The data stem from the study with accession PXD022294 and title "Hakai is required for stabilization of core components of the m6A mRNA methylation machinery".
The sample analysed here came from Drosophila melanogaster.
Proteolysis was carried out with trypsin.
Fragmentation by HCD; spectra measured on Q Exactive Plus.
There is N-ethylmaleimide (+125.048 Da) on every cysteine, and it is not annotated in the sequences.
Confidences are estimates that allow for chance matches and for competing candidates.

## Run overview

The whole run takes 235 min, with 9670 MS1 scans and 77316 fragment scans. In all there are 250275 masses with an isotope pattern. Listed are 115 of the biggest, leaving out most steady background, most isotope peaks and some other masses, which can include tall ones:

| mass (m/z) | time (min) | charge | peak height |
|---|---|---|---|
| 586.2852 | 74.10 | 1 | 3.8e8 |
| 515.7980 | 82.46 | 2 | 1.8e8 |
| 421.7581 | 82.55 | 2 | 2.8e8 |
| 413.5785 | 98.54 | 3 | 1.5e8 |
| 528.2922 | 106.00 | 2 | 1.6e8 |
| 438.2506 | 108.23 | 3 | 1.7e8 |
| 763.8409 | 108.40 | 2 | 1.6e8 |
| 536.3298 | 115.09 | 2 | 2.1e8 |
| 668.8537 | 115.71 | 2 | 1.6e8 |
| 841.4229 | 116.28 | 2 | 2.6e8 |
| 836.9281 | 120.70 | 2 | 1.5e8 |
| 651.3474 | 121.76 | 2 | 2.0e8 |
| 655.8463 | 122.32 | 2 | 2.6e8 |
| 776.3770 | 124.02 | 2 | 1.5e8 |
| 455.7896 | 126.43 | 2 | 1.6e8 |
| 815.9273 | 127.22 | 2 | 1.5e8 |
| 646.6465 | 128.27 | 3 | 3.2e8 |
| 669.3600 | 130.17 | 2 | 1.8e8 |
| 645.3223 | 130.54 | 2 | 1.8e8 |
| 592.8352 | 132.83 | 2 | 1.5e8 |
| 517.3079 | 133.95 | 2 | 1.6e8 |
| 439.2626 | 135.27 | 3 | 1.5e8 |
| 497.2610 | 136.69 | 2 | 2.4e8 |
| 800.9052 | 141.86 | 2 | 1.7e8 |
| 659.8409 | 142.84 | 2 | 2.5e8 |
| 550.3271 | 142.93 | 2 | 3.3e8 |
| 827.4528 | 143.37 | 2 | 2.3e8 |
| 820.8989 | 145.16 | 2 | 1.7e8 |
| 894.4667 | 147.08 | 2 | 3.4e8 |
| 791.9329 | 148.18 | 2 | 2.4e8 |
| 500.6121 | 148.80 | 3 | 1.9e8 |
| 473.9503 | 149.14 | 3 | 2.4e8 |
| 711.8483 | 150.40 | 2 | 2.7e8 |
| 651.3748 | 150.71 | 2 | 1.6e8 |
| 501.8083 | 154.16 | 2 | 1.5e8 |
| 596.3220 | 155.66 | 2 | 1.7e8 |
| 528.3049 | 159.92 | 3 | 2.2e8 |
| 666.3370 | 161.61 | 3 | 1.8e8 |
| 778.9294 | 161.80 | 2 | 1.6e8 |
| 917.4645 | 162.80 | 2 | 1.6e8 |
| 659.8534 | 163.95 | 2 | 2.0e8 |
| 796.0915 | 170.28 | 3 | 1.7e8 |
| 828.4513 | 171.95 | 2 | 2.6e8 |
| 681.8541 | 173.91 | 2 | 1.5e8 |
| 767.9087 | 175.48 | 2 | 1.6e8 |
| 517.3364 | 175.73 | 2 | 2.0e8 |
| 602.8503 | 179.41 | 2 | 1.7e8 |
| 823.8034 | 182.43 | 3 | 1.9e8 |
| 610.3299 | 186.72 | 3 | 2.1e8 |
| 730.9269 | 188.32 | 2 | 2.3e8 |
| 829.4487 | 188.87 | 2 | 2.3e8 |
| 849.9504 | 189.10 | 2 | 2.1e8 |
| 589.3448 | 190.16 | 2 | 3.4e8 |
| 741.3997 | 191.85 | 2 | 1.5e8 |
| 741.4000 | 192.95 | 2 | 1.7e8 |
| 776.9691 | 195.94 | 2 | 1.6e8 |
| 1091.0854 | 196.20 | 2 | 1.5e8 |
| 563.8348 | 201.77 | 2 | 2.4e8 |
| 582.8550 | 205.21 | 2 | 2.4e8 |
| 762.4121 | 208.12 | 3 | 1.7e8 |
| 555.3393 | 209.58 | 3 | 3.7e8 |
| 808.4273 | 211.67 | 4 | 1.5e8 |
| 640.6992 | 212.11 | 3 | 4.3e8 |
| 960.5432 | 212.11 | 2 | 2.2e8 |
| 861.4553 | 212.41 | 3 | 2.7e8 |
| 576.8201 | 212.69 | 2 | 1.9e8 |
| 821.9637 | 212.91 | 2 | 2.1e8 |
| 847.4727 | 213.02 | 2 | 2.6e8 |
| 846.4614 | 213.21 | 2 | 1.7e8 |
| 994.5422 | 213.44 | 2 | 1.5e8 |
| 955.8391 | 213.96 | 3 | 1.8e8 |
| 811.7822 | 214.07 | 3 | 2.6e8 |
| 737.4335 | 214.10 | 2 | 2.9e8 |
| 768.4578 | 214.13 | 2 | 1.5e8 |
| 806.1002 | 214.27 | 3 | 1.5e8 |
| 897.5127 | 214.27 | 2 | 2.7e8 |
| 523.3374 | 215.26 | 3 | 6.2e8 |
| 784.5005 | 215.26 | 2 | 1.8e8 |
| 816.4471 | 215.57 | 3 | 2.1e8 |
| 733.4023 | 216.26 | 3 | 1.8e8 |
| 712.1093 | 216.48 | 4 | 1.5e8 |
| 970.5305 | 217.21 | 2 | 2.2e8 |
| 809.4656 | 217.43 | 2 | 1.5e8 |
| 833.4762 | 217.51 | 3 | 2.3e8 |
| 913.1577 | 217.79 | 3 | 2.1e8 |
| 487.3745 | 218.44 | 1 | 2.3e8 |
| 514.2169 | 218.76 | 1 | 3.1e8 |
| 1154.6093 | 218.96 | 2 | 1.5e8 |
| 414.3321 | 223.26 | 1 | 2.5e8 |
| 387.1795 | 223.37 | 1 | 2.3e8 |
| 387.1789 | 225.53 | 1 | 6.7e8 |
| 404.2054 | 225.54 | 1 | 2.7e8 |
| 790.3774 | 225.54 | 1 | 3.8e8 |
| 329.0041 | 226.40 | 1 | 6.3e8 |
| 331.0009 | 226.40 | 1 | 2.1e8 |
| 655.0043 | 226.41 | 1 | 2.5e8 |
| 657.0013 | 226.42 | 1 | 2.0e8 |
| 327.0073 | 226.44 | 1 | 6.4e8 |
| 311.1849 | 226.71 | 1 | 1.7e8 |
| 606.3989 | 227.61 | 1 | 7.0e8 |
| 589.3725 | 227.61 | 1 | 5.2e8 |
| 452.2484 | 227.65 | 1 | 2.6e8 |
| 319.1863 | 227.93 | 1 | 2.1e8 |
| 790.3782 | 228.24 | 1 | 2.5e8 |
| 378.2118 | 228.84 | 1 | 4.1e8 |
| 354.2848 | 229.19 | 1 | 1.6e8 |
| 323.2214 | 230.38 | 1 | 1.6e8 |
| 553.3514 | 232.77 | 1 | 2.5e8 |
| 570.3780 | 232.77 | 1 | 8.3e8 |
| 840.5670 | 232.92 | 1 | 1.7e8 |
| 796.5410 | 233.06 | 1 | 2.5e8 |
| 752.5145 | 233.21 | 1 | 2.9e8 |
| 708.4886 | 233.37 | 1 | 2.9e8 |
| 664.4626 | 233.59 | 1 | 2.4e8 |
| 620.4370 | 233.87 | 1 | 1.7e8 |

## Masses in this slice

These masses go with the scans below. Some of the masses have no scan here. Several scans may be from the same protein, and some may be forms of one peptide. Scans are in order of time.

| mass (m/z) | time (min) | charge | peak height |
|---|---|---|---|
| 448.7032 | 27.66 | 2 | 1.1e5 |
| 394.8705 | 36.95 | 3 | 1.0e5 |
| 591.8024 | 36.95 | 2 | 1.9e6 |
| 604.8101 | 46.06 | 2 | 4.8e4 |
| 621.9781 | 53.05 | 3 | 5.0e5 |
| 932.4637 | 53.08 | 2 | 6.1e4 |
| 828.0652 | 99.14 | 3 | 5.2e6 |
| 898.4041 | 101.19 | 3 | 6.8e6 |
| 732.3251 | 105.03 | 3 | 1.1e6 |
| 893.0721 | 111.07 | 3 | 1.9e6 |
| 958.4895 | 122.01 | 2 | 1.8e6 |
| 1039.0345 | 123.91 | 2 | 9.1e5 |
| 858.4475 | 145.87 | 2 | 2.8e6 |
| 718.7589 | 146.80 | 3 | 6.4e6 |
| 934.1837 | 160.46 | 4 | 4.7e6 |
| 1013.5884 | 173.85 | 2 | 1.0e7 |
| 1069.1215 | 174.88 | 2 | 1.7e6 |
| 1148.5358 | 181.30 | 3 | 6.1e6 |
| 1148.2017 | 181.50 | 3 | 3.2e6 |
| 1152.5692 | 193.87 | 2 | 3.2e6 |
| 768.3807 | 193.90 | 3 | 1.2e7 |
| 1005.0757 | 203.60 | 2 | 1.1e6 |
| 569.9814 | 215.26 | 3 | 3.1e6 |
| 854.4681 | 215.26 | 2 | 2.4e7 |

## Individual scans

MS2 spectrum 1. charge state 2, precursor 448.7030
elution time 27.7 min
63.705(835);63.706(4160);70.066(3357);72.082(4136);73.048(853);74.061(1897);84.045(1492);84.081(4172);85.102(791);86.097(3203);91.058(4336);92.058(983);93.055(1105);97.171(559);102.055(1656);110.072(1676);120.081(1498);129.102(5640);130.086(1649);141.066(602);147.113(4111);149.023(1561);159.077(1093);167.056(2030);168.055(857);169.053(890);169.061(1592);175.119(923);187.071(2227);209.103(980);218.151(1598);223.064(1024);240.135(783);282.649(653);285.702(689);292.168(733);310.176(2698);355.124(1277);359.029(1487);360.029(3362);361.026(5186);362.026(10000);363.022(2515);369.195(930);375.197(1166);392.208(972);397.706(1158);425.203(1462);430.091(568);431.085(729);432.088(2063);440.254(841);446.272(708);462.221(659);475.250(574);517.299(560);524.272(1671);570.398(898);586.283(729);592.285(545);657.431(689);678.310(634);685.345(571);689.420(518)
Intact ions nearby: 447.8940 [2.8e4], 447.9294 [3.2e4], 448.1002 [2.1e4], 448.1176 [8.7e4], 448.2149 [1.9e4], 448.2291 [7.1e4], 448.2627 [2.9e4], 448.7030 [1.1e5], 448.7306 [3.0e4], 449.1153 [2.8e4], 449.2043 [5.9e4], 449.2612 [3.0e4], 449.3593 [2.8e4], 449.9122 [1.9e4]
Candidate peptides:
1) EGGEVDYK [0.99]
Explained peaks: [(129.102, "y(1)-H2O"), (84.081, "Imm-K-NH3"), (72.082, "Imm-V"), (147.113, "y(1)"), (310.176, "y(2)"), (187.071, "b(2)"), (524.272, "y(4)"), (102.055, "a(1)"), (130.086, "y(1)-NH3"), (169.061, "b(2)-H2O"), (84.045, "Imm-E-H2O"), (425.203, "y(3)"), (355.124, "b(4)-H2O"), (159.077, "a(2)")]

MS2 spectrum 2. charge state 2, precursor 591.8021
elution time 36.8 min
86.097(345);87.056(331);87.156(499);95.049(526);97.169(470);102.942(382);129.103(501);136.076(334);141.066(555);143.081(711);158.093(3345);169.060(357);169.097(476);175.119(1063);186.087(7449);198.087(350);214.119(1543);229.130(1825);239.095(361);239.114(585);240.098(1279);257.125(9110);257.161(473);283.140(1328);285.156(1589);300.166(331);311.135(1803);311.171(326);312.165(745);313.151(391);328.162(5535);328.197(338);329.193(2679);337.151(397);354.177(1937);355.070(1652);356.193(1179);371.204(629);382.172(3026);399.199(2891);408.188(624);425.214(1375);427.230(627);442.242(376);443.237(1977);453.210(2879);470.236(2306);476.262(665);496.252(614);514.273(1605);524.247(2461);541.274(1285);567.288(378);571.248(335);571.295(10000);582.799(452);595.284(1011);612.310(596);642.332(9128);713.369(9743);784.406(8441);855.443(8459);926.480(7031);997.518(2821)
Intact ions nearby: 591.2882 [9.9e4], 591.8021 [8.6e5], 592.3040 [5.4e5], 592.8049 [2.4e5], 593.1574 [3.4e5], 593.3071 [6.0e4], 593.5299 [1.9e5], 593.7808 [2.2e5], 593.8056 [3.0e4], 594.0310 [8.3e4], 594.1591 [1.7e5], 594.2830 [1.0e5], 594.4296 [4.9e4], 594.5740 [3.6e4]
Candidate peptides:
1) NAAAAAAAGANPGR [0.99]
Explained peaks: [(571.295, "y(6)"), (713.369, "y(8)"), (642.332, "y(7)"), (257.125, "b(3)"), (855.443, "y(10)"), (784.406, "y(9)"), (186.087, "b(2)"), (926.480, "y(11)"), (328.162, "b(4)"), (158.093, "a(2)"), (382.172, "b(5)-NH3"), (399.199, "b(5)"), (453.210, "b(6)-NH3"), (997.518, "y(12)"), (329.193, "y(3)"), (524.247, "b(7)-NH3"), (470.236, "b(6)"), (443.237, "y(4)"), (229.130, "a(3)"), (311.135, "b(4)-NH3"), (514.273, "y(5)"), (285.156, "internal AAAA"), (214.119, "internal AAA"), (283.140, "internal ANP"), (541.274, "b(7)"), (240.098, "b(3)-NH3"), (175.119, "y(1)"), (595.284, "b(8)-NH3"), (312.165, "y(3)-NH3"), (143.081, "internal AA"), (371.204, "a(5)"), (612.310, "b(8)"), (239.114, "b(3)-H2O"), (582.799, "precursor-H2O(2+)"), (442.242, "a(6)"), (169.060, "b(2)-NH3"), (300.166, "a(4)"), (87.056, "a(1)")]

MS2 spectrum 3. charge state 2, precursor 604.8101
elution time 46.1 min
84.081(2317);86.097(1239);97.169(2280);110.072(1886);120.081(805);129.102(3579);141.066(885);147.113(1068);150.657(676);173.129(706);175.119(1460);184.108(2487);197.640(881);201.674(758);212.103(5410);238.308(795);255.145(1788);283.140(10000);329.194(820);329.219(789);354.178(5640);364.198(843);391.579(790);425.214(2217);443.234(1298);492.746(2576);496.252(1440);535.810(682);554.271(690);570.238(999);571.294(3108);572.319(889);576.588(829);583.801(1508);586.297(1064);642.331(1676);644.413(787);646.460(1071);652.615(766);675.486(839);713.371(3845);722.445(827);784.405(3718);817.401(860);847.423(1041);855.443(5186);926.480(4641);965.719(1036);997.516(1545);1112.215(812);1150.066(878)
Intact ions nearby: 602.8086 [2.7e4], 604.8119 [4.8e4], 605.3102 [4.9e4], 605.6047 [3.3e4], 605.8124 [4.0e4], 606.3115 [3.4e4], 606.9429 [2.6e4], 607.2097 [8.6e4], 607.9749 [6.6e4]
Against scan 2, this peptide measures about 26.02 Da heavier. Recurring here: scan 2's y(4), y(6), y(7), y(8), y(9), y(10), y(11) and y(12). Shifted by that mass: that scan's b(2) to 212.103, b(3) to 283.140, b(4) to 354.178, b(5) to 425.214, b(6) to 496.252.
Candidate peptides:
1) (+26)-NAAAAAAAGANPGR [0.90]
Explained peaks: [(283.140, "b(3)"), (354.178, "b(4)"), (212.103, "b(2)"), (855.443, "y(10)"), (926.480, "y(11)"), (713.371, "y(8)"), (784.405, "y(9)"), (571.294, "y(6)"), (184.108, "a(2)"), (425.214, "b(5)"), (255.145, "a(3)"), (642.331, "y(7)"), (997.516, "y(12)"), (175.119, "y(1)"), (496.252, "b(6)"), (443.234, "y(4)"), (141.066, "b(1)"), (329.194, "y(3)"), (554.271, "y(6)-NH3")]

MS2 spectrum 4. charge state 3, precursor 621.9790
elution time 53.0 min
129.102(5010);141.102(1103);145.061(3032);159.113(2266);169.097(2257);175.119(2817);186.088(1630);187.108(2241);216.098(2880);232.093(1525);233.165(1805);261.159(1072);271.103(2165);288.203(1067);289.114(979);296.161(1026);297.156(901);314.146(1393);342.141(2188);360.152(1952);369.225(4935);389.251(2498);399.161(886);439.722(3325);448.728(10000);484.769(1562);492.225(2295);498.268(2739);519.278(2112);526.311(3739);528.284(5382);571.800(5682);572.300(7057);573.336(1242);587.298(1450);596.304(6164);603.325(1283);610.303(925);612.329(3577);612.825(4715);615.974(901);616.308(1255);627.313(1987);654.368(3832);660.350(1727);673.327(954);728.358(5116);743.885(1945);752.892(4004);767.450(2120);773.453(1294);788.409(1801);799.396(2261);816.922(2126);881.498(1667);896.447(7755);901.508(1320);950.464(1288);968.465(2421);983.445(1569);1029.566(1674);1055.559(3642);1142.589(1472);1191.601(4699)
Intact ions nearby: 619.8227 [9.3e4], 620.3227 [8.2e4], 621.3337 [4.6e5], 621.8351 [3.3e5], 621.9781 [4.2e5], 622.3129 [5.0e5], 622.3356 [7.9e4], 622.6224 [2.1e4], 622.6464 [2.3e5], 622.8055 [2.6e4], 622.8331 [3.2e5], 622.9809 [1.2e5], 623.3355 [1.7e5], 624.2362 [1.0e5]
Candidate peptides:
1) SGSGAGQKPPTPATEEPPR [0.99]
Explained peaks: [(448.728, "y(8)(2+)"), (896.447, "y(8)"), (596.304, "y(11)(2+)"), (728.358, "y(6)"), (369.225, "y(3)"), (1191.601, "y(11)"), (752.892, "y(14)(2+)"), (439.722, "y(8)-H2O(2+)"), (145.061, "b(2)"), (175.119, "y(1)"), (498.268, "y(4)"), (799.396, "y(7)"), (169.097, "internal PA"), (342.141, "b(5)-H2O"), (271.103, "b(4)-H2O"), (816.922, "y(16)(2+)"), (627.313, "y(5)"), (360.152, "b(5)"), (743.885, "y(14)-H2O(2+)"), (788.409, "y(15)(2+)"), (660.350, "y(12)(2+)"), (186.088, "internal GQ"), (232.093, "b(3)"), (587.298, "y(11)-H2O(2+)"), (314.146, "internal GAGQ"), (950.464, "b(11)-H2O"), (616.308, "precursor-NH3(3+)"), (141.102, "internal PA-CO"), (296.161, "internal PPT"), (289.114, "b(4)"), (673.327, "b(8)"), (610.303, "b(14)-H2O(2+)"), (615.974, "precursor-H2O(3+)"), (399.161, "b(6)-H2O")]
Probable second peptide in the scan: SQQQSINIAQK, 2+, precursor 622.83. Ions: b(2) 216.098, y(5) 573.336, y(7) 773.453, y(8) 901.508, y(9) 1029.566

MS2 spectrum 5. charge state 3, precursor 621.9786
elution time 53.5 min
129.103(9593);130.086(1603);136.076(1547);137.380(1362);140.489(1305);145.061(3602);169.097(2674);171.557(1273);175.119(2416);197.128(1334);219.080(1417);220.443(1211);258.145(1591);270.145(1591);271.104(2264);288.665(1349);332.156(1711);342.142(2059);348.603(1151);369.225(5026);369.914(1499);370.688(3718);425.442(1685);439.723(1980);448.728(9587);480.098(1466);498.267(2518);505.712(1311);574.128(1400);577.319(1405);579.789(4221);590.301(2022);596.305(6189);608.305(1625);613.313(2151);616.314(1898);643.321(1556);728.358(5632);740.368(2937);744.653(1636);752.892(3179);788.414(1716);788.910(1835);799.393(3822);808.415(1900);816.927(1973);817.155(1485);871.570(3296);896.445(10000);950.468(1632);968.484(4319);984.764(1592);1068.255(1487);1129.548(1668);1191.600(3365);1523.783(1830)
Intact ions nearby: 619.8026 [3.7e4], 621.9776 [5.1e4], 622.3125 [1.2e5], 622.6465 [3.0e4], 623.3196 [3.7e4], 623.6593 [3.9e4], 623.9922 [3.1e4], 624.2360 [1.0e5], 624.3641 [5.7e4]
The same precursor as scan 4 and at about the same time. Recurring here: scan 4's y(7), y(8), y(8)(2+), y(11), y(11)(2+), y(14)(2+), y(15)(2+) and y(16)(2+).
Candidate peptides:
1) SGSGAGQKPPTPATEEPPR [0.99]
Explained peaks: [(896.445, "y(8)"), (448.728, "y(8)(2+)"), (596.305, "y(11)(2+)"), (728.358, "y(6)"), (369.225, "y(3)"), (968.484, "b(11)"), (799.393, "y(7)"), (145.061, "b(2)"), (1191.600, "y(11)"), (752.892, "y(14)(2+)"), (169.097, "internal PA"), (498.267, "y(4)"), (175.119, "y(1)"), (271.104, "b(4)-H2O"), (342.142, "b(5)-H2O"), (439.723, "y(8)-H2O(2+)"), (816.927, "y(16)(2+)"), (808.415, "y(16)-NH3(2+)"), (788.910, "y(15)(2+)+i"), (788.414, "y(15)(2+)"), (950.468, "b(11)-H2O"), (270.145, "internal TPA")]

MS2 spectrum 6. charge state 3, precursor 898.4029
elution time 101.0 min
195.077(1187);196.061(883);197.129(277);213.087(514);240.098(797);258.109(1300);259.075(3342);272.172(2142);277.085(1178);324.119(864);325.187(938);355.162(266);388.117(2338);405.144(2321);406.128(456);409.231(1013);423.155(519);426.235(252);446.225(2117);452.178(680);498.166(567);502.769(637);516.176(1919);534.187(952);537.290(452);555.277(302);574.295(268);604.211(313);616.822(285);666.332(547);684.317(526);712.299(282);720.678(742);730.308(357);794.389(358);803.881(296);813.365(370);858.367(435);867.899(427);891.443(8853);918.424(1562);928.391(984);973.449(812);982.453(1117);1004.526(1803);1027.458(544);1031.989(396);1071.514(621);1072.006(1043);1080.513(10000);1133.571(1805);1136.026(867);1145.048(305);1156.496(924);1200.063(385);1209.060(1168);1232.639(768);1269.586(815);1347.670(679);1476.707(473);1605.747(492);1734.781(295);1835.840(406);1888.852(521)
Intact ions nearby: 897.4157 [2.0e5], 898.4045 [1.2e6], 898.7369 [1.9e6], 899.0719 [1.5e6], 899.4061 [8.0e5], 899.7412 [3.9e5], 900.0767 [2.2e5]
Candidate peptides:
1) EM(ox)EQPVQTEEEDVELPQEQHPR [0.99]
Explained peaks: [(1080.513, "y(18)(2+)"), (891.443, "y(7)"), (259.075, "b(2)-H2O"), (388.117, "b(3)-H2O"), (405.144, "internal M(ox)EQ"), (272.172, "y(2)"), (446.225, "y(7)(2+)"), (516.176, "b(4)-H2O"), (1133.571, "y(9)"), (1004.526, "y(8)"), (918.424, "y(15)(2+)"), (258.109, "internal EQ"), (277.085, "b(2)"), (1209.060, "y(20)(2+)"), (982.453, "y(16)(2+)"), (1072.006, "y(18)-NH3(2+)"), (409.231, "y(3)"), (534.187, "b(4)"), (325.187, "internal QPV"), (1136.026, "y(19)-NH3(2+)"), (973.449, "y(16)-H2O(2+)"), (240.098, "internal EQ-H2O"), (1232.639, "y(10)"), (1347.670, "y(11)"), (502.769, "y(8)(2+)"), (1071.514, "y(18)-H2O(2+)"), (666.332, "y(5)"), (684.317, "internal PVQTEE"), (213.087, "b(2)-CH4SO"), (1605.747, "y(13)"), (1476.707, "y(12)"), (406.128, "b(3)"), (537.290, "y(4)"), (858.367, "b(7)"), (867.899, "y(14)(2+)"), (1835.840, "y(15)"), (1031.989, "y(17)(2+)"), (1200.063, "y(20)-H2O(2+)"), (794.389, "y(6)"), (730.308, "b(6)"), (555.277, "internal PVQTE"), (1734.781, "y(14)"), (616.822, "y(10)(2+)"), (712.299, "b(6)-H2O"), (197.129, "internal PV"), (355.162, "internal EQP"), (426.235, "internal PVQT")]

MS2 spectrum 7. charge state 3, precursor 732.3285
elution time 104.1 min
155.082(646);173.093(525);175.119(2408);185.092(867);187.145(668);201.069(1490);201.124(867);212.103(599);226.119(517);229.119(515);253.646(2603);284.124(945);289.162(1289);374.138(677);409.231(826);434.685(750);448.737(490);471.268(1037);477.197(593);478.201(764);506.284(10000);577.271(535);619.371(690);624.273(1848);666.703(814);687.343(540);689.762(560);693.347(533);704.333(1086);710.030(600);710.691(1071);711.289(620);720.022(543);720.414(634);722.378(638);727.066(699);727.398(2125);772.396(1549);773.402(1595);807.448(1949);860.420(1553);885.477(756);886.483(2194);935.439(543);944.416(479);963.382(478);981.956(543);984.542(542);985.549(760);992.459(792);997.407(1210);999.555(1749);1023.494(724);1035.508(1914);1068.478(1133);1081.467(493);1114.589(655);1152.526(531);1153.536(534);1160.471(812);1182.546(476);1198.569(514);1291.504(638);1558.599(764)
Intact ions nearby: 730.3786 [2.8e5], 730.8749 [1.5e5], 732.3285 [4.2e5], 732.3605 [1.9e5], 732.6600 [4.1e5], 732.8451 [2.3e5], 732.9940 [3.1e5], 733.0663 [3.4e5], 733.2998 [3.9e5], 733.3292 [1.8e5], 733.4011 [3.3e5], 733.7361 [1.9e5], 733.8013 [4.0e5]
Candidate peptides:
1) SPNPNNPM(ox)EYCSTIPPHR [0.99]
Explained peaks: [(506.284, "y(4)"), (253.646, "y(4)(2+)"), (175.119, "y(1)"), (807.448, "y(7)"), (1035.508, "y(8)"), (624.273, "b(6)"), (997.407, "b(9)"), (185.092, "b(2)"), (409.231, "y(3)"), (1160.471, "b(10)"), (1558.599, "b(13)-H2O"), (619.371, "y(5)"), (374.138, "internal PM(ox)E"), (720.414, "y(6)"), (1198.569, "y(9)")]
Probable second peptide in the scan: FAEEVITAEPAQR, 2+, precursor 730.87. Ions: y(4) 471.268, b(4) 477.197, y(7) 772.396, y(8) 885.477, y(9) 984.542

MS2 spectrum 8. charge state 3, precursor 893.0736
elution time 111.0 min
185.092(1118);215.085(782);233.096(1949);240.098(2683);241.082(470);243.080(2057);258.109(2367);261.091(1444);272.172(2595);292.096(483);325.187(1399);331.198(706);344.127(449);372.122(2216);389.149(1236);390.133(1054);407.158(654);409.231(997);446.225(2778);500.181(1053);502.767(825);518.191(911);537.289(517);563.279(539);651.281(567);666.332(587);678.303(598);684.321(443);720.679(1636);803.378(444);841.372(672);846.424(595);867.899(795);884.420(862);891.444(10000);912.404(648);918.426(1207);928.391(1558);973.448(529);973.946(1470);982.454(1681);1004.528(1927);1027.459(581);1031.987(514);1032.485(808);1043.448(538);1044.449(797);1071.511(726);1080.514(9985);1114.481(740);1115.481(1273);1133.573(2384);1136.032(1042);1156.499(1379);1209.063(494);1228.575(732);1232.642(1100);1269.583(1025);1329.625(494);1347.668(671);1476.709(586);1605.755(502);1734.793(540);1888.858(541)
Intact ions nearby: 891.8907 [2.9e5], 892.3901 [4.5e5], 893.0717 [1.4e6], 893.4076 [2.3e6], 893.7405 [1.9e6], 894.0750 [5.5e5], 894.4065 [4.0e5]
Compared with scan 6, the neutral mass is about 15.99 Da lighter. The peaks in common include that scan's y(13), y(14), y(14)(2+), y(15)(2+), y(16)(2+), y(17)(2+), y(18)(2+) and y(20)(2+). Moved by the same mass: scan 6's b(2) to 261.091, b(3) to 390.133, b(4) to 518.191.
Candidate peptides:
1) EMEQPVQTEEEDVELPQEQHPR [0.99]
Explained peaks: [(891.444, "y(7)"), (1080.514, "y(18)(2+)"), (446.225, "y(7)(2+)"), (240.098, "internal EQ-H2O"), (272.172, "y(2)"), (1133.573, "y(9)"), (258.109, "internal EQ"), (372.122, "b(3)-H2O"), (243.080, "b(2)-H2O"), (233.096, "a(2)"), (1004.528, "y(8)"), (982.454, "y(16)(2+)"), (973.946, "y(16)-NH3(2+)"), (261.091, "b(2)"), (325.187, "internal QPV"), (389.149, "internal MEQ"), (918.426, "y(15)(2+)"), (1232.642, "y(10)"), (390.133, "b(3)"), (500.181, "b(4)-H2O"), (1136.032, "y(19)-NH3(2+)"), (409.231, "y(3)"), (518.191, "b(4)"), (502.767, "y(8)(2+)"), (1032.485, "y(17)(2+)+i"), (867.899, "y(14)(2+)"), (1071.511, "y(18)-H2O(2+)"), (1347.668, "y(11)"), (666.332, "y(5)"), (1476.709, "y(12)"), (1734.793, "y(14)"), (973.448, "y(16)-H2O(2+)"), (537.289, "y(4)"), (1031.987, "y(17)(2+)"), (1605.755, "y(13)"), (1209.063, "y(20)(2+)"), (803.378, "y(13)(2+)"), (684.321, "internal PVQTEE")]

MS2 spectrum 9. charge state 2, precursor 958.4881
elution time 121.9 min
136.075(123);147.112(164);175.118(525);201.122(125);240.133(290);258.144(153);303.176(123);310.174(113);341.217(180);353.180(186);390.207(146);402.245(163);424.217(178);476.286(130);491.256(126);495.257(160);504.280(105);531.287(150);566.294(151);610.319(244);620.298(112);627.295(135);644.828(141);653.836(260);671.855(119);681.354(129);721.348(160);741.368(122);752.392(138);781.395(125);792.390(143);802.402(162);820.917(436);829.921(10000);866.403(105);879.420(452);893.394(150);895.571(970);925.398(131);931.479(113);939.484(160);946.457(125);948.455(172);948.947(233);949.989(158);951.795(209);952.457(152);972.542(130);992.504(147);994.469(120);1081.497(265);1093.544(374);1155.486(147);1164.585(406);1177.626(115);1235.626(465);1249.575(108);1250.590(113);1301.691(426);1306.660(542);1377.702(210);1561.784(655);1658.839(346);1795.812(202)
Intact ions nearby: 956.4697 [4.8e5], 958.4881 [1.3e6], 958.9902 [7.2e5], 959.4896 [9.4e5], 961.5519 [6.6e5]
Candidate peptides:
1) GSIPPSAAAATLSATETSAGR [0.99]
Explained peaks: [(829.921, "y(18)(2+)"), (1561.784, "y(17)"), (1306.660, "y(14)"), (175.118, "y(1)"), (1235.626, "y(13)"), (879.420, "y(9)"), (820.917, "y(18)-H2O(2+)"), (1164.585, "y(12)"), (1093.544, "y(11)"), (1658.839, "y(18)"), (240.133, "b(3)-H2O"), (653.836, "y(14)(2+)"), (610.319, "b(7)"), (1377.702, "y(15)"), (353.180, "internal PPSA"), (424.217, "internal PPSAA"), (721.348, "y(7)"), (495.257, "internal PPSAAA"), (949.989, "precursor-NH3(2+)"), (258.144, "b(3)"), (992.504, "y(10)"), (390.207, "y(4)"), (792.390, "y(8)"), (644.828, "y(14)-H2O(2+)"), (752.392, "b(9)"), (681.354, "b(8)"), (491.256, "y(5)"), (781.395, "y(17)(2+)"), (201.122, "internal SI"), (303.176, "y(3)"), (1177.626, "b(14)-H2O"), (620.298, "y(6)")]

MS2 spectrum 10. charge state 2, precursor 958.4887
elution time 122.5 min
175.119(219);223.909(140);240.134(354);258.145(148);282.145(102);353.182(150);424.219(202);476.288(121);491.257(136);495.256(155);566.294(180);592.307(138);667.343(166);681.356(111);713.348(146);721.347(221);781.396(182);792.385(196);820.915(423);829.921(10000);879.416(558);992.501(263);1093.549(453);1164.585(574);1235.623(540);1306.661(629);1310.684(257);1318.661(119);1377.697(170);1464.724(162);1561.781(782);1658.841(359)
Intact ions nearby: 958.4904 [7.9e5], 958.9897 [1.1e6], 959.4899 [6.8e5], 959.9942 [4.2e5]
The same precursor as scan 9. Shared peaks include that scan's y(12), y(13), y(14), y(15), y(17), y(17)(2+), y(18) and y(18)(2+).
Candidate peptides:
1) GSIPPSAAAATLSATETSAGR [0.99]
Explained peaks: [(829.921, "y(18)(2+)"), (1561.781, "y(17)"), (1306.661, "y(14)"), (1164.585, "y(12)"), (879.416, "y(9)"), (1235.623, "y(13)"), (1093.549, "y(11)"), (820.915, "y(18)-H2O(2+)"), (1658.841, "y(18)"), (240.134, "b(3)-H2O"), (992.501, "y(10)"), (721.347, "y(7)"), (175.119, "y(1)"), (424.219, "internal PPSAA"), (792.385, "y(8)"), (781.396, "y(17)(2+)"), (1377.697, "y(15)"), (1464.724, "y(16)"), (495.256, "internal PPSAAA"), (353.182, "internal PPSA"), (258.145, "b(3)"), (592.307, "b(7)-H2O"), (491.257, "y(5)"), (681.356, "b(8)"), (282.145, "internal PPS")]

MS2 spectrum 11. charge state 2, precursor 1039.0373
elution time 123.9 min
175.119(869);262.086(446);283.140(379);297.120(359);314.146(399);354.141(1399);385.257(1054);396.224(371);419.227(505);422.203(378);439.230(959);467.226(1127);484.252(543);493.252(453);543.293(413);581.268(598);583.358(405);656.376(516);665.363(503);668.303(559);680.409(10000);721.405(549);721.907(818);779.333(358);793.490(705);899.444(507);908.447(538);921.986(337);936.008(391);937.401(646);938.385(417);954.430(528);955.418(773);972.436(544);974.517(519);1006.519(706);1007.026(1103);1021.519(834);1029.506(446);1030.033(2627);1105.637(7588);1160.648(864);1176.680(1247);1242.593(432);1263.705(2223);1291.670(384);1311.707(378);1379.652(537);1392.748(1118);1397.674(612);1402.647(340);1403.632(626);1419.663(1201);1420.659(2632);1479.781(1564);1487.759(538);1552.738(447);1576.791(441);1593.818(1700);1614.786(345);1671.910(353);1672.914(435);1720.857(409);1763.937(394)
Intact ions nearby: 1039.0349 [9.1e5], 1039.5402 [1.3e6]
Candidate peptides:
1) QANGLNSESAPGSALPPTPIR [0.99]
Explained peaks: [(680.409, "y(6)"), (1105.637, "y(11)"), (1030.033, "precursor-H2O(2+)"), (1263.705, "y(13)"), (1593.818, "y(16)"), (1479.781, "y(15)"), (354.141, "b(4)-NH3"), (1176.680, "y(12)"), (467.226, "b(5)-NH3"), (1392.748, "y(14)"), (385.257, "y(3)"), (175.119, "y(1)"), (955.418, "b(10)-NH3"), (793.490, "y(7)"), (1397.674, "b(15)"), (581.268, "b(6)-NH3"), (668.303, "b(7)-NH3"), (972.436, "b(10)"), (484.252, "b(5)"), (1379.652, "b(15)-H2O"), (954.430, "b(10)-H2O"), (1576.791, "y(16)-NH3"), (583.358, "y(5)"), (314.146, "b(3)"), (1763.937, "y(18)"), (297.120, "b(3)-NH3")]

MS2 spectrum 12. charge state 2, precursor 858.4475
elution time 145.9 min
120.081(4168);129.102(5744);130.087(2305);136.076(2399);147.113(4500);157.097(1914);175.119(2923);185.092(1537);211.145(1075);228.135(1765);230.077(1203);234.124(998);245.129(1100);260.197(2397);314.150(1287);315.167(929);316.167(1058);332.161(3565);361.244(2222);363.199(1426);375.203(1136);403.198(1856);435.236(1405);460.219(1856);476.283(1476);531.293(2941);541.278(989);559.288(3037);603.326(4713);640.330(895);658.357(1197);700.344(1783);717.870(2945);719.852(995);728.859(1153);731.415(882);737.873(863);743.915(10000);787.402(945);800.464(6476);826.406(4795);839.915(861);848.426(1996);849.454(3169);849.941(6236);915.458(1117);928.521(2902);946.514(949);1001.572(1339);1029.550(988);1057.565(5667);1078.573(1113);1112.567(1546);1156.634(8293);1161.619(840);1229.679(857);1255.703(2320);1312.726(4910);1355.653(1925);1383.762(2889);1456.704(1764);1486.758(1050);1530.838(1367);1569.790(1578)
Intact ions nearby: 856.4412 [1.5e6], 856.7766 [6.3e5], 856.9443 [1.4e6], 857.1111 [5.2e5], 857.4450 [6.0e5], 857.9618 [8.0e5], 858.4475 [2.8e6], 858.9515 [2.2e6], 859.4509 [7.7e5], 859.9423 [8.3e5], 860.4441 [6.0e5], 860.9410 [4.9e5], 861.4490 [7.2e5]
Candidate peptides:
1) NDGSLLDRLQNETLK [0.99]
Explained peaks: [(743.915, "y(13)(2+)"), (849.941, "precursor-NH3(2+)"), (129.102, "y(1)-H2O"), (147.113, "y(1)"), (260.197, "y(2)"), (130.087, "y(1)-NH3"), (361.244, "y(3)"), (1355.653, "b(12)"), (1456.704, "b(13)"), (1569.790, "b(14)"), (1112.567, "b(10)"), (1001.572, "y(8)"), (230.077, "b(2)"), (728.859, "b(13)(2+)"), (719.852, "b(13)-H2O(2+)"), (1229.679, "y(10)")]
Probable second peptide in the scan: SPFAGVVEQPQVLSTR, 2+, precursor 857.96. Ions: y(1) 175.119, b(2) 185.092, b(3) 332.161, y(3) 363.199, b(4) 403.198, b(5) 460.219, y(4) 476.283, b(6) 559.288, b(7) 658.357, b(8) 787.402, y(7) 800.464, b(9) 915.458, y(8) 928.521, y(9) 1057.565, y(10) 1156.634, y(11) 1255.703, y(12) 1312.726, y(13) 1383.762, y(14) 1530.838

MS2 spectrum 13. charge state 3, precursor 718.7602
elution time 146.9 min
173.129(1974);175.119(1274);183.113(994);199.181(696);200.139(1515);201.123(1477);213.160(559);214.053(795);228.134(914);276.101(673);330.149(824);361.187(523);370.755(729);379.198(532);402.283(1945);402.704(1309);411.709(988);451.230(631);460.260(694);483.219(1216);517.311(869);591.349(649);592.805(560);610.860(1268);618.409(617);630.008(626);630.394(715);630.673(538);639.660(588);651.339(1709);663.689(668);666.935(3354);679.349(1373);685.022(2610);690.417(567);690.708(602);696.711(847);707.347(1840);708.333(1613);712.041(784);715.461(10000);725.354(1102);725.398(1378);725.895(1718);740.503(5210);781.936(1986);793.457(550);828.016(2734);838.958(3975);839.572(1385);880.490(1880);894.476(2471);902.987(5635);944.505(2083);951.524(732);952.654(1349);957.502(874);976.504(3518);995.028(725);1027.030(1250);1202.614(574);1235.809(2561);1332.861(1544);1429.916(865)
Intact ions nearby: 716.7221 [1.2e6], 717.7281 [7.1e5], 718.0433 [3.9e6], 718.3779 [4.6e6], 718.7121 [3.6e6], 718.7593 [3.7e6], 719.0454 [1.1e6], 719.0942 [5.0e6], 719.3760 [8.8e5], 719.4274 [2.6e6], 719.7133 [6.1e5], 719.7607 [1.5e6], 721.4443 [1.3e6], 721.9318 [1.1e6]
Candidate peptides:
1) QVANSPGAPPPSVIVPVGVLKK [0.90]
Explained peaks: [(715.461, "y(14)(2+)"), (740.503, "y(7)"), (666.935, "y(13)(2+)"), (828.016, "y(17)(2+)"), (1235.809, "y(12)"), (707.347, "b(8)-H2O"), (708.333, "b(8)-NH3"), (1332.861, "y(13)"), (200.139, "a(2)"), (839.572, "y(8)"), (952.654, "y(9)"), (483.219, "b(5)-NH3"), (725.354, "b(8)"), (228.134, "b(2)"), (1429.916, "y(14)"), (370.755, "y(7)(2+)"), (591.349, "internal PPPSVI"), (618.409, "y(12)(2+)"), (1202.614, "b(13)"), (379.198, "internal PPPS")]

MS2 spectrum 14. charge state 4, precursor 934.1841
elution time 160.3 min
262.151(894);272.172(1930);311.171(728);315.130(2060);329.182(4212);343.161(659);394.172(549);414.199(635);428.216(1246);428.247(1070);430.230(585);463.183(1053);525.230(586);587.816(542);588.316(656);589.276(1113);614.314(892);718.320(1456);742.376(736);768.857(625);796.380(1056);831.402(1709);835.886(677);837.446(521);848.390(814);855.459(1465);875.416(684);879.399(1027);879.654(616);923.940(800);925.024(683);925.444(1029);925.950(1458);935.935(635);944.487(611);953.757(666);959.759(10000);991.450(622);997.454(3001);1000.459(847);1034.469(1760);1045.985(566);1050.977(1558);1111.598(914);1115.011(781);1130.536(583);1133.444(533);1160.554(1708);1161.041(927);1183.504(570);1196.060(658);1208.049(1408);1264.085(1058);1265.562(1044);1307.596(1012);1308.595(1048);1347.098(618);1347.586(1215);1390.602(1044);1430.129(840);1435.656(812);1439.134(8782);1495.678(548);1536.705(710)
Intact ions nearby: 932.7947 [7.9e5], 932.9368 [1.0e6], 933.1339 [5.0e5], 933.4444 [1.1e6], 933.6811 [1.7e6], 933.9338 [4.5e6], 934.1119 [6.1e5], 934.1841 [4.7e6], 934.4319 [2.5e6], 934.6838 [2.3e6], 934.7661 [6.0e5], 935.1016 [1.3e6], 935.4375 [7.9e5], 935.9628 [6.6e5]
Candidate peptides:
1) SLQVDAQLPSYDWQTEAEHEDDIHKFSEQASK picked at isotope +2 [0.99]
Explained peaks: [(959.759, "y(24)(3+)"), (1439.134, "y(24)(2+)"), (329.182, "b(3)"), (997.454, "y(25)(3+)"), (315.130, "internal DAQ"), (1050.977, "y(18)(2+)"), (855.459, "b(8)"), (1208.049, "y(20)(2+)"), (428.216, "internal DAQL"), (428.247, "b(4)"), (796.380, "y(7)"), (463.183, "internal PSYD"), (1265.562, "y(21)(2+)"), (1390.602, "y(23)(2+)"), (614.314, "b(6)"), (1000.459, "y(17)(2+)"), (1430.129, "y(24)-H2O(2+)"), (1115.011, "y(19)(2+)"), (742.376, "b(7)"), (311.171, "b(3)-H2O"), (835.886, "y(14)(2+)"), (343.161, "internal QVD"), (588.316, "y(10)(2+)+i"), (935.935, "y(16)(2+)"), (414.199, "internal QVDA"), (991.450, "y(17)-H2O(2+)"), (1347.098, "y(22)(2+)"), (1495.678, "y(25)(2+)"), (587.816, "y(10)(2+)"), (837.446, "b(8)-H2O")]

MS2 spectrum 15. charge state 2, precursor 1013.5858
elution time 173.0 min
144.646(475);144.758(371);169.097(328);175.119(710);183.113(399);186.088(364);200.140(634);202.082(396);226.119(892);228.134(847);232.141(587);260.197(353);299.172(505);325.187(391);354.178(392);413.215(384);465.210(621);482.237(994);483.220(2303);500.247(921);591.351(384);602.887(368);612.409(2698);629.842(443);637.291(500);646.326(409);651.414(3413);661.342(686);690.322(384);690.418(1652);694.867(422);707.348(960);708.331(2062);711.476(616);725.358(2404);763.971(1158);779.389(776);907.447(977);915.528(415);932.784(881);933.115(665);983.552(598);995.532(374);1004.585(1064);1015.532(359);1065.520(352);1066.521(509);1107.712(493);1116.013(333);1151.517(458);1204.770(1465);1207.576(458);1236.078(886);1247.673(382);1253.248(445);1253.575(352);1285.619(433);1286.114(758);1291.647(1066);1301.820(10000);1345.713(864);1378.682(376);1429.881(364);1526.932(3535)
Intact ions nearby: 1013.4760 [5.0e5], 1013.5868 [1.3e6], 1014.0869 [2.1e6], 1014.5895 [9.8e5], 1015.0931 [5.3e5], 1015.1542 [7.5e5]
Compared with scan 13, the neutral mass is about 128.10 Da lighter. Recurring here: scan 13's b(2) and b(8). Moved by the same mass, divided by the ion's charge: that scan's y(7) to 612.409 (y(6) here), y(8) to 711.476 (y(7) here), y(12) to 1107.712 (y(11) here), y(13) to 1204.770 (y(12) here), y(13)(2+) to 602.887 (y(12)(2+) here).
Candidate peptides:
1) QVANSPGAPPPSVIVPVGVLK [0.99]
Explained peaks: [(1301.820, "y(13)"), (1526.932, "y(16)"), (651.414, "y(13)(2+)"), (612.409, "y(6)"), (725.358, "b(8)"), (483.220, "b(5)-NH3"), (708.331, "b(8)-NH3"), (1204.770, "y(12)"), (763.971, "y(16)(2+)"), (1004.585, "precursor-H2O(2+)"), (482.237, "b(5)-H2O"), (707.348, "b(8)-H2O"), (500.247, "b(5)"), (226.119, "internal PGA"), (228.134, "b(2)"), (200.140, "a(2)"), (711.476, "y(7)"), (299.172, "b(3)"), (637.291, "b(7)-NH3"), (1107.712, "y(11)"), (202.082, "internal NS"), (413.215, "b(4)"), (591.351, "internal PPPSVI"), (602.887, "y(12)(2+)"), (186.088, "internal AN"), (1429.881, "y(15)"), (260.197, "y(2)"), (169.097, "internal AP")]

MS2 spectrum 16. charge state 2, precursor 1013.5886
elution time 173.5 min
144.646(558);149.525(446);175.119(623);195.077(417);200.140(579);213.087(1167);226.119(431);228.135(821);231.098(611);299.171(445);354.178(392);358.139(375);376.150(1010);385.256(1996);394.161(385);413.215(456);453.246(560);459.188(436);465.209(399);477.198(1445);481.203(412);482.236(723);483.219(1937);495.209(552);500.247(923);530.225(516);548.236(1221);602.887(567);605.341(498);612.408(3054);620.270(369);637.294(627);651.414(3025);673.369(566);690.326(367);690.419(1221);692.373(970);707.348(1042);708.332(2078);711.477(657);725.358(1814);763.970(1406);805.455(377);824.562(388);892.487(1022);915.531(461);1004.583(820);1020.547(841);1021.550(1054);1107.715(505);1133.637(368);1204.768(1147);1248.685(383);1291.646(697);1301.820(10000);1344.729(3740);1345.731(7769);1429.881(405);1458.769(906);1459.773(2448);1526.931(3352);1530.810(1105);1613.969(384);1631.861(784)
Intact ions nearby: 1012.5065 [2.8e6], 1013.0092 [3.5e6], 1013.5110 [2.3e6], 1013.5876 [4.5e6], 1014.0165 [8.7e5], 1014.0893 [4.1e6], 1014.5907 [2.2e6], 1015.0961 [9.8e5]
Same precursor as scan 15 and at about the same time. Shared peaks include that scan's y(11), y(12), y(12)(2+), y(13), y(13)(2+), y(15), y(16) and y(16)(2+).
Candidate peptides:
1) QVANSPGAPPPSVIVPVGVLK [0.99]
Explained peaks: [(1301.820, "y(13)"), (1526.931, "y(16)"), (612.408, "y(6)"), (651.414, "y(13)(2+)"), (708.332, "b(8)-NH3"), (483.219, "b(5)-NH3"), (725.358, "b(8)"), (763.970, "y(16)(2+)"), (1204.768, "y(12)"), (707.348, "b(8)-H2O"), (500.247, "b(5)"), (228.135, "b(2)"), (1004.583, "precursor-H2O(2+)"), (482.236, "b(5)-H2O"), (711.477, "y(7)"), (637.294, "b(7)-NH3"), (200.140, "a(2)"), (602.887, "y(12)(2+)"), (1107.715, "y(11)"), (413.215, "b(4)"), (299.171, "b(3)"), (226.119, "internal PGA"), (1429.881, "y(15)"), (824.562, "y(8)"), (1613.969, "y(17)")]

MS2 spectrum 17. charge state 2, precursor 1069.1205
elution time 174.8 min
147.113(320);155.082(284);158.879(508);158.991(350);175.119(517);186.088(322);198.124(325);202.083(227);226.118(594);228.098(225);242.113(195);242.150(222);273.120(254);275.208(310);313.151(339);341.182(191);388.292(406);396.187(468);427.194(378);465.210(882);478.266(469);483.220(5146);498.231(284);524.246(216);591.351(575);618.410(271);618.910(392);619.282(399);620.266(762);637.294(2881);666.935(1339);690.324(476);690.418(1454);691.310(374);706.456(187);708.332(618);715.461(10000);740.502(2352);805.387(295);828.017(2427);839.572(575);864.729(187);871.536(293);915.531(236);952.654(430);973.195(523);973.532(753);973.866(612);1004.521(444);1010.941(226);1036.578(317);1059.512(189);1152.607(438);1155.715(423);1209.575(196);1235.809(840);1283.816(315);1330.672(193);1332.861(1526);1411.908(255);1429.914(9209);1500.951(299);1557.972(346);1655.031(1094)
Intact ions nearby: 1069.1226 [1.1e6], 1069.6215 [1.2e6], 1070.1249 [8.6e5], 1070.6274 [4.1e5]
Against scan 13, the neutral mass is about 17.03 Da lighter. The peaks in common include that scan's y(9), y(12), y(12)(2+), y(13), y(13)(2+), y(14), y(14)(2+) and y(17)(2+). Moved by the same mass: scan 13's b(8) to 708.332.
Candidate peptides:
1) (pyro)-QVANSPGAPPPSVIVPVGVLKK [0.99]
Explained peaks: [(715.461, "y(14)(2+)"), (1429.914, "y(14)"), (483.220, "b(5)"), (637.294, "b(7)"), (828.017, "y(17)(2+)"), (740.502, "y(7)"), (1332.861, "y(13)"), (666.935, "y(13)(2+)"), (1655.031, "y(17)"), (465.210, "b(5)-H2O"), (1235.809, "y(12)"), (620.266, "b(7)-NH3"), (708.332, "b(8)"), (226.118, "internal PGA"), (591.351, "internal PPPSVI"), (839.572, "y(8)"), (690.324, "b(8)-H2O"), (478.266, "internal PPPSV"), (396.187, "b(4)"), (952.654, "y(9)"), (388.292, "y(3)"), (619.282, "b(7)-H2O"), (618.910, "y(12)(2+)+i"), (691.310, "b(8)-NH3"), (1557.972, "y(16)"), (313.151, "internal SPGA"), (186.088, "internal AN"), (147.113, "y(1)"), (275.208, "y(2)"), (1500.951, "y(15)"), (805.387, "b(9)"), (871.536, "y(18)(2+)"), (155.082, "internal PG"), (618.410, "y(12)(2+)"), (1411.908, "y(14)-H2O"), (273.120, "internal ANS"), (202.083, "internal NS"), (242.113, "internal SPG"), (706.456, "y(14)-H2O(2+)")]

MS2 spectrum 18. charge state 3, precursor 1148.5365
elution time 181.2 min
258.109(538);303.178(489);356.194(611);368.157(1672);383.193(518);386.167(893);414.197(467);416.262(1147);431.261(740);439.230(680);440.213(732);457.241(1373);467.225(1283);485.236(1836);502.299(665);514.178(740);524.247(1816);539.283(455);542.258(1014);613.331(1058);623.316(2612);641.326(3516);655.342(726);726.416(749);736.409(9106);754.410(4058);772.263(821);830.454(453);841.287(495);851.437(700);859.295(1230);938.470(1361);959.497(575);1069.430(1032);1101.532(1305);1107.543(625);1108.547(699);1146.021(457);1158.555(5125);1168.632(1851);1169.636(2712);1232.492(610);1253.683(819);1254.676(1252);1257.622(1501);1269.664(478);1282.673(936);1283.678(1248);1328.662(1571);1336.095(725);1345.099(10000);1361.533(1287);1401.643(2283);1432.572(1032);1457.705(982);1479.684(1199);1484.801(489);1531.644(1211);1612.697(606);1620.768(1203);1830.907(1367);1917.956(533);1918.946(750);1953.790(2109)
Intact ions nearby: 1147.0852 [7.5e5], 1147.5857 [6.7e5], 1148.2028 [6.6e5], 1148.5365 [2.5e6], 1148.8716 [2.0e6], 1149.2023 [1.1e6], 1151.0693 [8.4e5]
Candidate peptides:
1) EGAAGVGVIPGEDDEESPIYEAVGYSDPHANLGK picked at isotope +1 [0.99]
Explained peaks: [(1345.099, "y(25)(2+)"), (736.409, "y(7)"), (1158.555, "y(11)"), (754.410, "b(9)"), (641.326, "b(8)"), (623.316, "b(8)-H2O"), (1401.643, "y(26)(2+)"), (485.236, "b(6)"), (524.247, "b(7)-H2O"), (368.157, "b(5)-H2O"), (1328.662, "y(13)"), (1257.622, "y(12)"), (457.241, "a(6)"), (1830.907, "y(17)"), (938.470, "y(9)"), (1101.532, "y(10)"), (467.225, "b(6)-H2O"), (1620.768, "y(15)"), (1479.684, "y(28)(2+)"), (613.331, "a(8)"), (542.258, "b(7)"), (1457.705, "y(14)"), (386.167, "b(5)"), (726.416, "a(9)"), (514.178, "internal PGEDD"), (431.261, "y(4)"), (1336.095, "y(25)-H2O(2+)"), (851.437, "y(8)"), (502.299, "y(5)"), (356.194, "internal ANLG"), (1612.697, "b(17)"), (258.109, "b(3)"), (1146.021, "y(21)(2+)")]

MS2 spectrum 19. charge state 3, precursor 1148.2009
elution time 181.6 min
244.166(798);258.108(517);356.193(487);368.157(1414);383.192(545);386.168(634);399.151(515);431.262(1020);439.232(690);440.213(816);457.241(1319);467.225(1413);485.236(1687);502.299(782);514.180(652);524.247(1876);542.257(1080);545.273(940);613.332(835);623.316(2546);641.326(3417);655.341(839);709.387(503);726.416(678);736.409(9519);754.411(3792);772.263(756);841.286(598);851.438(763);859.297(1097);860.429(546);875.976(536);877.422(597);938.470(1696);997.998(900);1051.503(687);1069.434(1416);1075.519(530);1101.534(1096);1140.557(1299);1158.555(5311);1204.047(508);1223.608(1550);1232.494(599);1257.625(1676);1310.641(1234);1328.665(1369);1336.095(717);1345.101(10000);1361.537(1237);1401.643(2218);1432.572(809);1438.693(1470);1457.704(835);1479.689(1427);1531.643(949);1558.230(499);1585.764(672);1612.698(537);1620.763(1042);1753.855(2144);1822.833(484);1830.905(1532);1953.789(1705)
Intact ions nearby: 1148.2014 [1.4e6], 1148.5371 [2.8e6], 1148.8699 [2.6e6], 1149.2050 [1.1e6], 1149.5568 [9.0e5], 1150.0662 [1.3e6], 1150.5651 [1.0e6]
Candidate peptides:
1) EGAAGVGVIPGEDDEESPIYEAVGYSDPHANLGK [0.99]
Explained peaks: [(1345.101, "y(25)(2+)"), (736.409, "y(7)"), (1158.555, "y(11)"), (754.411, "b(9)"), (641.326, "b(8)"), (623.316, "b(8)-H2O"), (1401.643, "y(26)(2+)"), (524.247, "b(7)-H2O"), (938.470, "y(9)"), (485.236, "b(6)"), (1257.625, "y(12)"), (1830.905, "y(17)"), (1479.689, "y(28)(2+)"), (368.157, "b(5)-H2O"), (467.225, "b(6)-H2O"), (1328.665, "y(13)"), (457.241, "a(6)"), (1310.641, "y(13)-H2O"), (1101.534, "y(10)"), (542.257, "b(7)"), (1620.763, "y(15)"), (431.262, "y(4)"), (613.332, "a(8)"), (1457.704, "y(14)"), (502.299, "y(5)"), (851.438, "y(8)"), (1336.095, "y(25)-H2O(2+)"), (726.416, "a(9)"), (514.180, "internal PGEDD"), (386.168, "b(5)"), (1612.698, "b(17)"), (258.108, "b(3)"), (399.151, "internal PGED"), (356.193, "internal ANLG"), (1822.833, "b(19)")]

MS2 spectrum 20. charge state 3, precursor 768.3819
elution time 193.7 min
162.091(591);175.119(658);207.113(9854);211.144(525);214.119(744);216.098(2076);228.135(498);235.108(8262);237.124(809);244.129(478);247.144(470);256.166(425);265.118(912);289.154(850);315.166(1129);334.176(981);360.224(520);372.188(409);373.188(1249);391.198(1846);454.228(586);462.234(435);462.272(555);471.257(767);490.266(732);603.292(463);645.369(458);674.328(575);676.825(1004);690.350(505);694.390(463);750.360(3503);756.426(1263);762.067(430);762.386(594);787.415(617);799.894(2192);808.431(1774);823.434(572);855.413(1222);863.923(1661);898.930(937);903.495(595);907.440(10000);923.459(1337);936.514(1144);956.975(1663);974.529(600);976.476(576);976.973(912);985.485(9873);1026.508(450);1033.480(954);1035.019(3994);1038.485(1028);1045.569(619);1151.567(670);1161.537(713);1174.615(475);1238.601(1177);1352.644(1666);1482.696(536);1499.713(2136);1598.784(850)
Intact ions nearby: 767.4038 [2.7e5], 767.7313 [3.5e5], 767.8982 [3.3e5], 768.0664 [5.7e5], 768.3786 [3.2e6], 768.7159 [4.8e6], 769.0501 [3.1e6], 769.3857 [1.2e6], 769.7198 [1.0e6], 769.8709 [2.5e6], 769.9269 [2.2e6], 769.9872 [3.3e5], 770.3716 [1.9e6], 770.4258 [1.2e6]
Candidate peptides:
1) SFVGVSQVFNSLDDYRENVK [0.99]
Explained peaks: [(907.440, "y(15)(2+)"), (985.485, "y(17)(2+)"), (207.113, "a(2)"), (235.108, "b(2)"), (1035.019, "y(18)(2+)"), (750.360, "y(12)(2+)"), (799.894, "y(13)(2+)"), (1499.713, "y(12)"), (216.098, "internal SQ"), (391.198, "b(4)"), (808.431, "y(6)"), (1352.644, "y(11)"), (956.975, "y(16)(2+)"), (863.923, "y(14)(2+)"), (923.459, "y(7)"), (373.188, "b(4)-H2O"), (855.413, "y(14)-NH3(2+)"), (1238.601, "y(10)"), (315.166, "internal VSQ"), (1038.485, "y(8)"), (676.825, "y(11)(2+)"), (334.176, "b(3)"), (898.930, "b(16)-H2O(2+)"), (976.973, "y(17)-NH3(2+)"), (1598.784, "y(13)"), (471.257, "y(4)-H2O"), (214.119, "internal NV"), (490.266, "b(5)"), (1151.567, "y(9)"), (976.476, "y(17)-H2O(2+)"), (462.272, "a(5)"), (1482.696, "y(12)-NH3"), (360.224, "y(3)"), (690.350, "y(18)(3+)"), (228.135, "internal QV"), (244.129, "internal GVS"), (247.144, "internal FV"), (645.369, "y(5)"), (1026.508, "y(18)-NH3(2+)"), (462.234, "y(7)(2+)"), (256.166, "internal VGV"), (372.188, "internal GVSQ")]

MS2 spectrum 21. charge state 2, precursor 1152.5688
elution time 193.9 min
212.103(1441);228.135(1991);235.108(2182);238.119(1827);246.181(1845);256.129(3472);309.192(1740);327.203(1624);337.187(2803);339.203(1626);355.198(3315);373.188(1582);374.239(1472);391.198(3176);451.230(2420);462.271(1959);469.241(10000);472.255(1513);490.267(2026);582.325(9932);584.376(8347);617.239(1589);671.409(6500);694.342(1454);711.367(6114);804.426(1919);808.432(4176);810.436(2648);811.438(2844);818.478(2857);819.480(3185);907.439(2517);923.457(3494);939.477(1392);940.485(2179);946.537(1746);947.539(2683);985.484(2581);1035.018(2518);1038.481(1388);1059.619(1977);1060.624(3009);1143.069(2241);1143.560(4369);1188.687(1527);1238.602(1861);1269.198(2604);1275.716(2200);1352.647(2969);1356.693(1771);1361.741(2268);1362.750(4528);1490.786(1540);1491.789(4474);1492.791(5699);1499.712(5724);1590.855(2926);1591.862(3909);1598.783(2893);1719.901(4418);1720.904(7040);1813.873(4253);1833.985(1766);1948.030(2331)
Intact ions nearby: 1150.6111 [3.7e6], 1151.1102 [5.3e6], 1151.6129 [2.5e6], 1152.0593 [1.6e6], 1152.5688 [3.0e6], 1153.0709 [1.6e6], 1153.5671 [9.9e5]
Candidate peptides:
1) SFVGVSQVFNSLDDYRENVK picked at isotope +1 [0.99]
Explained peaks: [(1499.712, "y(12)"), (1143.560, "precursor-NH3(2+)"), (1813.873, "y(15)"), (808.432, "y(6)"), (923.457, "y(7)"), (391.198, "b(4)"), (1352.647, "y(11)"), (1598.783, "y(13)"), (985.484, "y(17)(2+)"), (1035.018, "y(18)(2+)"), (907.439, "y(15)(2+)"), (1143.069, "precursor-H2O(2+)"), (235.108, "b(2)"), (490.267, "b(5)"), (462.271, "a(5)"), (804.426, "b(8)"), (1238.602, "y(10)"), (246.181, "y(2)"), (373.188, "b(4)-H2O"), (472.255, "b(5)-H2O"), (1038.481, "y(8)")]

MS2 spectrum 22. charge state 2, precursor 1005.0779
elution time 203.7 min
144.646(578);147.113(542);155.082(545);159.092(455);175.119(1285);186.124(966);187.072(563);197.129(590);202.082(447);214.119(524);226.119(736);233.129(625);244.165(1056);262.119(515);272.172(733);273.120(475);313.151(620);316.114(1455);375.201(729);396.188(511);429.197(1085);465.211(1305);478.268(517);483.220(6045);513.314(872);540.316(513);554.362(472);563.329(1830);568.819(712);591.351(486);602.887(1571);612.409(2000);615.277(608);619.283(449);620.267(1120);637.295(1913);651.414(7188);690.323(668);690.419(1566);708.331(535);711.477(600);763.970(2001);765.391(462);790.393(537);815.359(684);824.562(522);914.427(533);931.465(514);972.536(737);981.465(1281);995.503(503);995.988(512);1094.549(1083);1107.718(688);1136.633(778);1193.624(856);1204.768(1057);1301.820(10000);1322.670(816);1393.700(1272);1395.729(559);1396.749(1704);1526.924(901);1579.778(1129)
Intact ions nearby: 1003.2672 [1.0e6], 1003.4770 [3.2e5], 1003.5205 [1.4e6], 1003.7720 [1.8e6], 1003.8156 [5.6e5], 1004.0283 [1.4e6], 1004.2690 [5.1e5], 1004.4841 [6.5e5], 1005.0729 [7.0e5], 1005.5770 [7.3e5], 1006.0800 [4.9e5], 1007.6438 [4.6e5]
Relative to scan 15, this peptide measures about 17.02 Da lighter. Shared peaks include scan 15's y(7), y(11), y(12), y(12)(2+), y(13), y(13)(2+), y(16) and y(16)(2+). Shifted by that mass: scan 15's b(5) to 483.220, b(8) to 708.331.
Candidate peptides:
1) (pyro)-QVANSPGAPPPSVIVPVGVLK [0.99]
Explained peaks: [(1301.820, "y(13)"), (651.414, "y(13)(2+)"), (483.220, "b(5)"), (763.970, "y(16)(2+)"), (612.409, "y(6)"), (637.295, "b(7)"), (602.887, "y(12)(2+)"), (465.211, "b(5)-H2O"), (620.267, "b(7)-NH3"), (1204.768, "y(12)"), (1526.924, "y(16)"), (226.119, "internal PGA"), (1107.718, "y(11)"), (690.323, "b(8)-H2O"), (313.151, "internal SPGA"), (711.477, "y(7)"), (197.129, "internal VP"), (155.082, "internal PG"), (147.113, "y(1)"), (708.331, "b(8)"), (824.562, "y(8)"), (478.268, "internal PPPSV"), (396.188, "b(4)"), (591.351, "internal PPPSVI"), (273.120, "internal ANS"), (554.362, "y(11)(2+)"), (619.283, "b(7)-H2O"), (202.082, "internal NS")]

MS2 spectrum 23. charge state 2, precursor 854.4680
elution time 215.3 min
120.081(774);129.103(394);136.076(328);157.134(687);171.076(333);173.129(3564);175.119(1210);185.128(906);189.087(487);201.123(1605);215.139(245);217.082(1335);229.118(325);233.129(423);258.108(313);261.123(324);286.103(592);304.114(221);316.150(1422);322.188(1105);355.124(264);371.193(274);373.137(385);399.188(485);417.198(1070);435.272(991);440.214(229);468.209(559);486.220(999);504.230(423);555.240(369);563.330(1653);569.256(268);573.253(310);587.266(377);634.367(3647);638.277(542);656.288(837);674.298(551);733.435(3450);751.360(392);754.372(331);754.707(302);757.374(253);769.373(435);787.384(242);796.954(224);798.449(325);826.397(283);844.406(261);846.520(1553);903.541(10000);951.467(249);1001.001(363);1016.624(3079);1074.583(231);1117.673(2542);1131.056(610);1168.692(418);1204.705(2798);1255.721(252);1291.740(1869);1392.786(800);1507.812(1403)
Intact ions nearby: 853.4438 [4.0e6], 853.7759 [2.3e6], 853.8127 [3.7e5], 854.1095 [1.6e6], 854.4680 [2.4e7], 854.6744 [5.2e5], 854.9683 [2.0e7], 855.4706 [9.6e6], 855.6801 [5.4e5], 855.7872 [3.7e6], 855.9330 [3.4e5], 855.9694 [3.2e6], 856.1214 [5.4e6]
Candidate peptides:
1) SIDTSSTLGLVAQLFR [0.99]
Explained peaks: [(903.541, "y(8)"), (634.367, "y(5)"), (173.129, "a(2)"), (733.435, "y(6)"), (1016.624, "y(9)"), (1204.705, "y(11)"), (1117.673, "y(10)"), (1291.740, "y(12)"), (563.330, "y(4)"), (201.123, "b(2)"), (846.520, "y(7)"), (316.150, "b(3)"), (1507.812, "y(14)"), (217.082, "internal DT"), (175.119, "y(1)"), (322.188, "y(2)"), (417.198, "b(4)"), (486.220, "b(5)-H2O"), (435.272, "y(3)"), (1392.786, "y(13)"), (120.081, "Imm-F"), (286.103, "internal DTS-H2O"), (674.298, "b(7)-H2O"), (189.087, "internal TS"), (399.188, "b(4)-H2O"), (504.230, "b(5)"), (171.076, "internal TS-H2O"), (229.118, "internal ID"), (573.253, "b(6)-H2O"), (844.406, "b(9)-H2O"), (215.139, "internal TL"), (787.384, "b(8)-H2O"), (304.114, "internal DTS")]

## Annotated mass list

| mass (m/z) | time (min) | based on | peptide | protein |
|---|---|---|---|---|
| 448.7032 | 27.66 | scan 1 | EGGEVDYK | Sara |
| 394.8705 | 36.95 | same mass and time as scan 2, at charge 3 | NAAAAAAAGANPGR | Sara |
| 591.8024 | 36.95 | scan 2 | NAAAAAAAGANPGR | Sara |
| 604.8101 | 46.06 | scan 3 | (+26)-NAAAAAAAGANPGR | Sara |
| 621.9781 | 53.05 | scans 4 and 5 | SGSGAGQKPPTPATEEPPR | Sara |
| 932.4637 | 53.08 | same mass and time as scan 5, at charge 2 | SGSGAGQKPPTPATEEPPR | Sara |
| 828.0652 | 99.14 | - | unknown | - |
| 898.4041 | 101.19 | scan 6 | EM(ox)EQPVQTEEEDVELPQEQHPR | Sara |
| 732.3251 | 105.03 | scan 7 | SPNPNNPM(ox)EYCSTIPPHR | Sara |
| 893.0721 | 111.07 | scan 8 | EMEQPVQTEEEDVELPQEQHPR | Sara |
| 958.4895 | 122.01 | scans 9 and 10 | GSIPPSAAAATLSATETSAGR | Sara |
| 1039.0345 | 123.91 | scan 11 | QANGLNSESAPGSALPPTPIR | Sara |
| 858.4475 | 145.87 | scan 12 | NDGSLLDRLQNETLK | Sara |
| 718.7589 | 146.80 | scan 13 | QVANSPGAPPPSVIVPVGVLKK | Sara |
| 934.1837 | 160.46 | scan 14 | SLQVDAQLPSYDWQTEAEHEDDIHKFSEQASK picked at isotope +2 | Sara |
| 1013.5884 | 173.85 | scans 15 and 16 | QVANSPGAPPPSVIVPVGVLK | Sara |
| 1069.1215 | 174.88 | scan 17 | (pyro)-QVANSPGAPPPSVIVPVGVLKK | Sara |
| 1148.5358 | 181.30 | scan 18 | EGAAGVGVIPGEDDEESPIYEAVGYSDPHANLGK picked at isotope +1 | Sara |
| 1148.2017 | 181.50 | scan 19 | EGAAGVGVIPGEDDEESPIYEAVGYSDPHANLGK | Sara |
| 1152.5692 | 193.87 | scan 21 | SFVGVSQVFNSLDDYRENVK picked at isotope +1 | Sara |
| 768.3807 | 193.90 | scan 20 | SFVGVSQVFNSLDDYRENVK | Sara |
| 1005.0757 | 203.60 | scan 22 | (pyro)-QVANSPGAPPPSVIVPVGVLK | Sara |
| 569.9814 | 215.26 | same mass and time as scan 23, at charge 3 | SIDTSSTLGLVAQLFR | Sara |
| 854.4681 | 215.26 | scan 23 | SIDTSSTLGLVAQLFR | Sara |

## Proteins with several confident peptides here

- Scans 1, 2, 3, 4, 5, 6, 7, 8, 9, 10, 11, 12, 13, 14, 15, 16, 17, 18, 19, 20, 21, 22 and 23: 14 peptides of Zinc finger FYVE domain-containing protein (Sara, Q960V6). These scans cover residues 26-39, 73-124, 285-306, 490-523, 593-653, 709-764, 814-821 and 825-839 of its 1343 residues.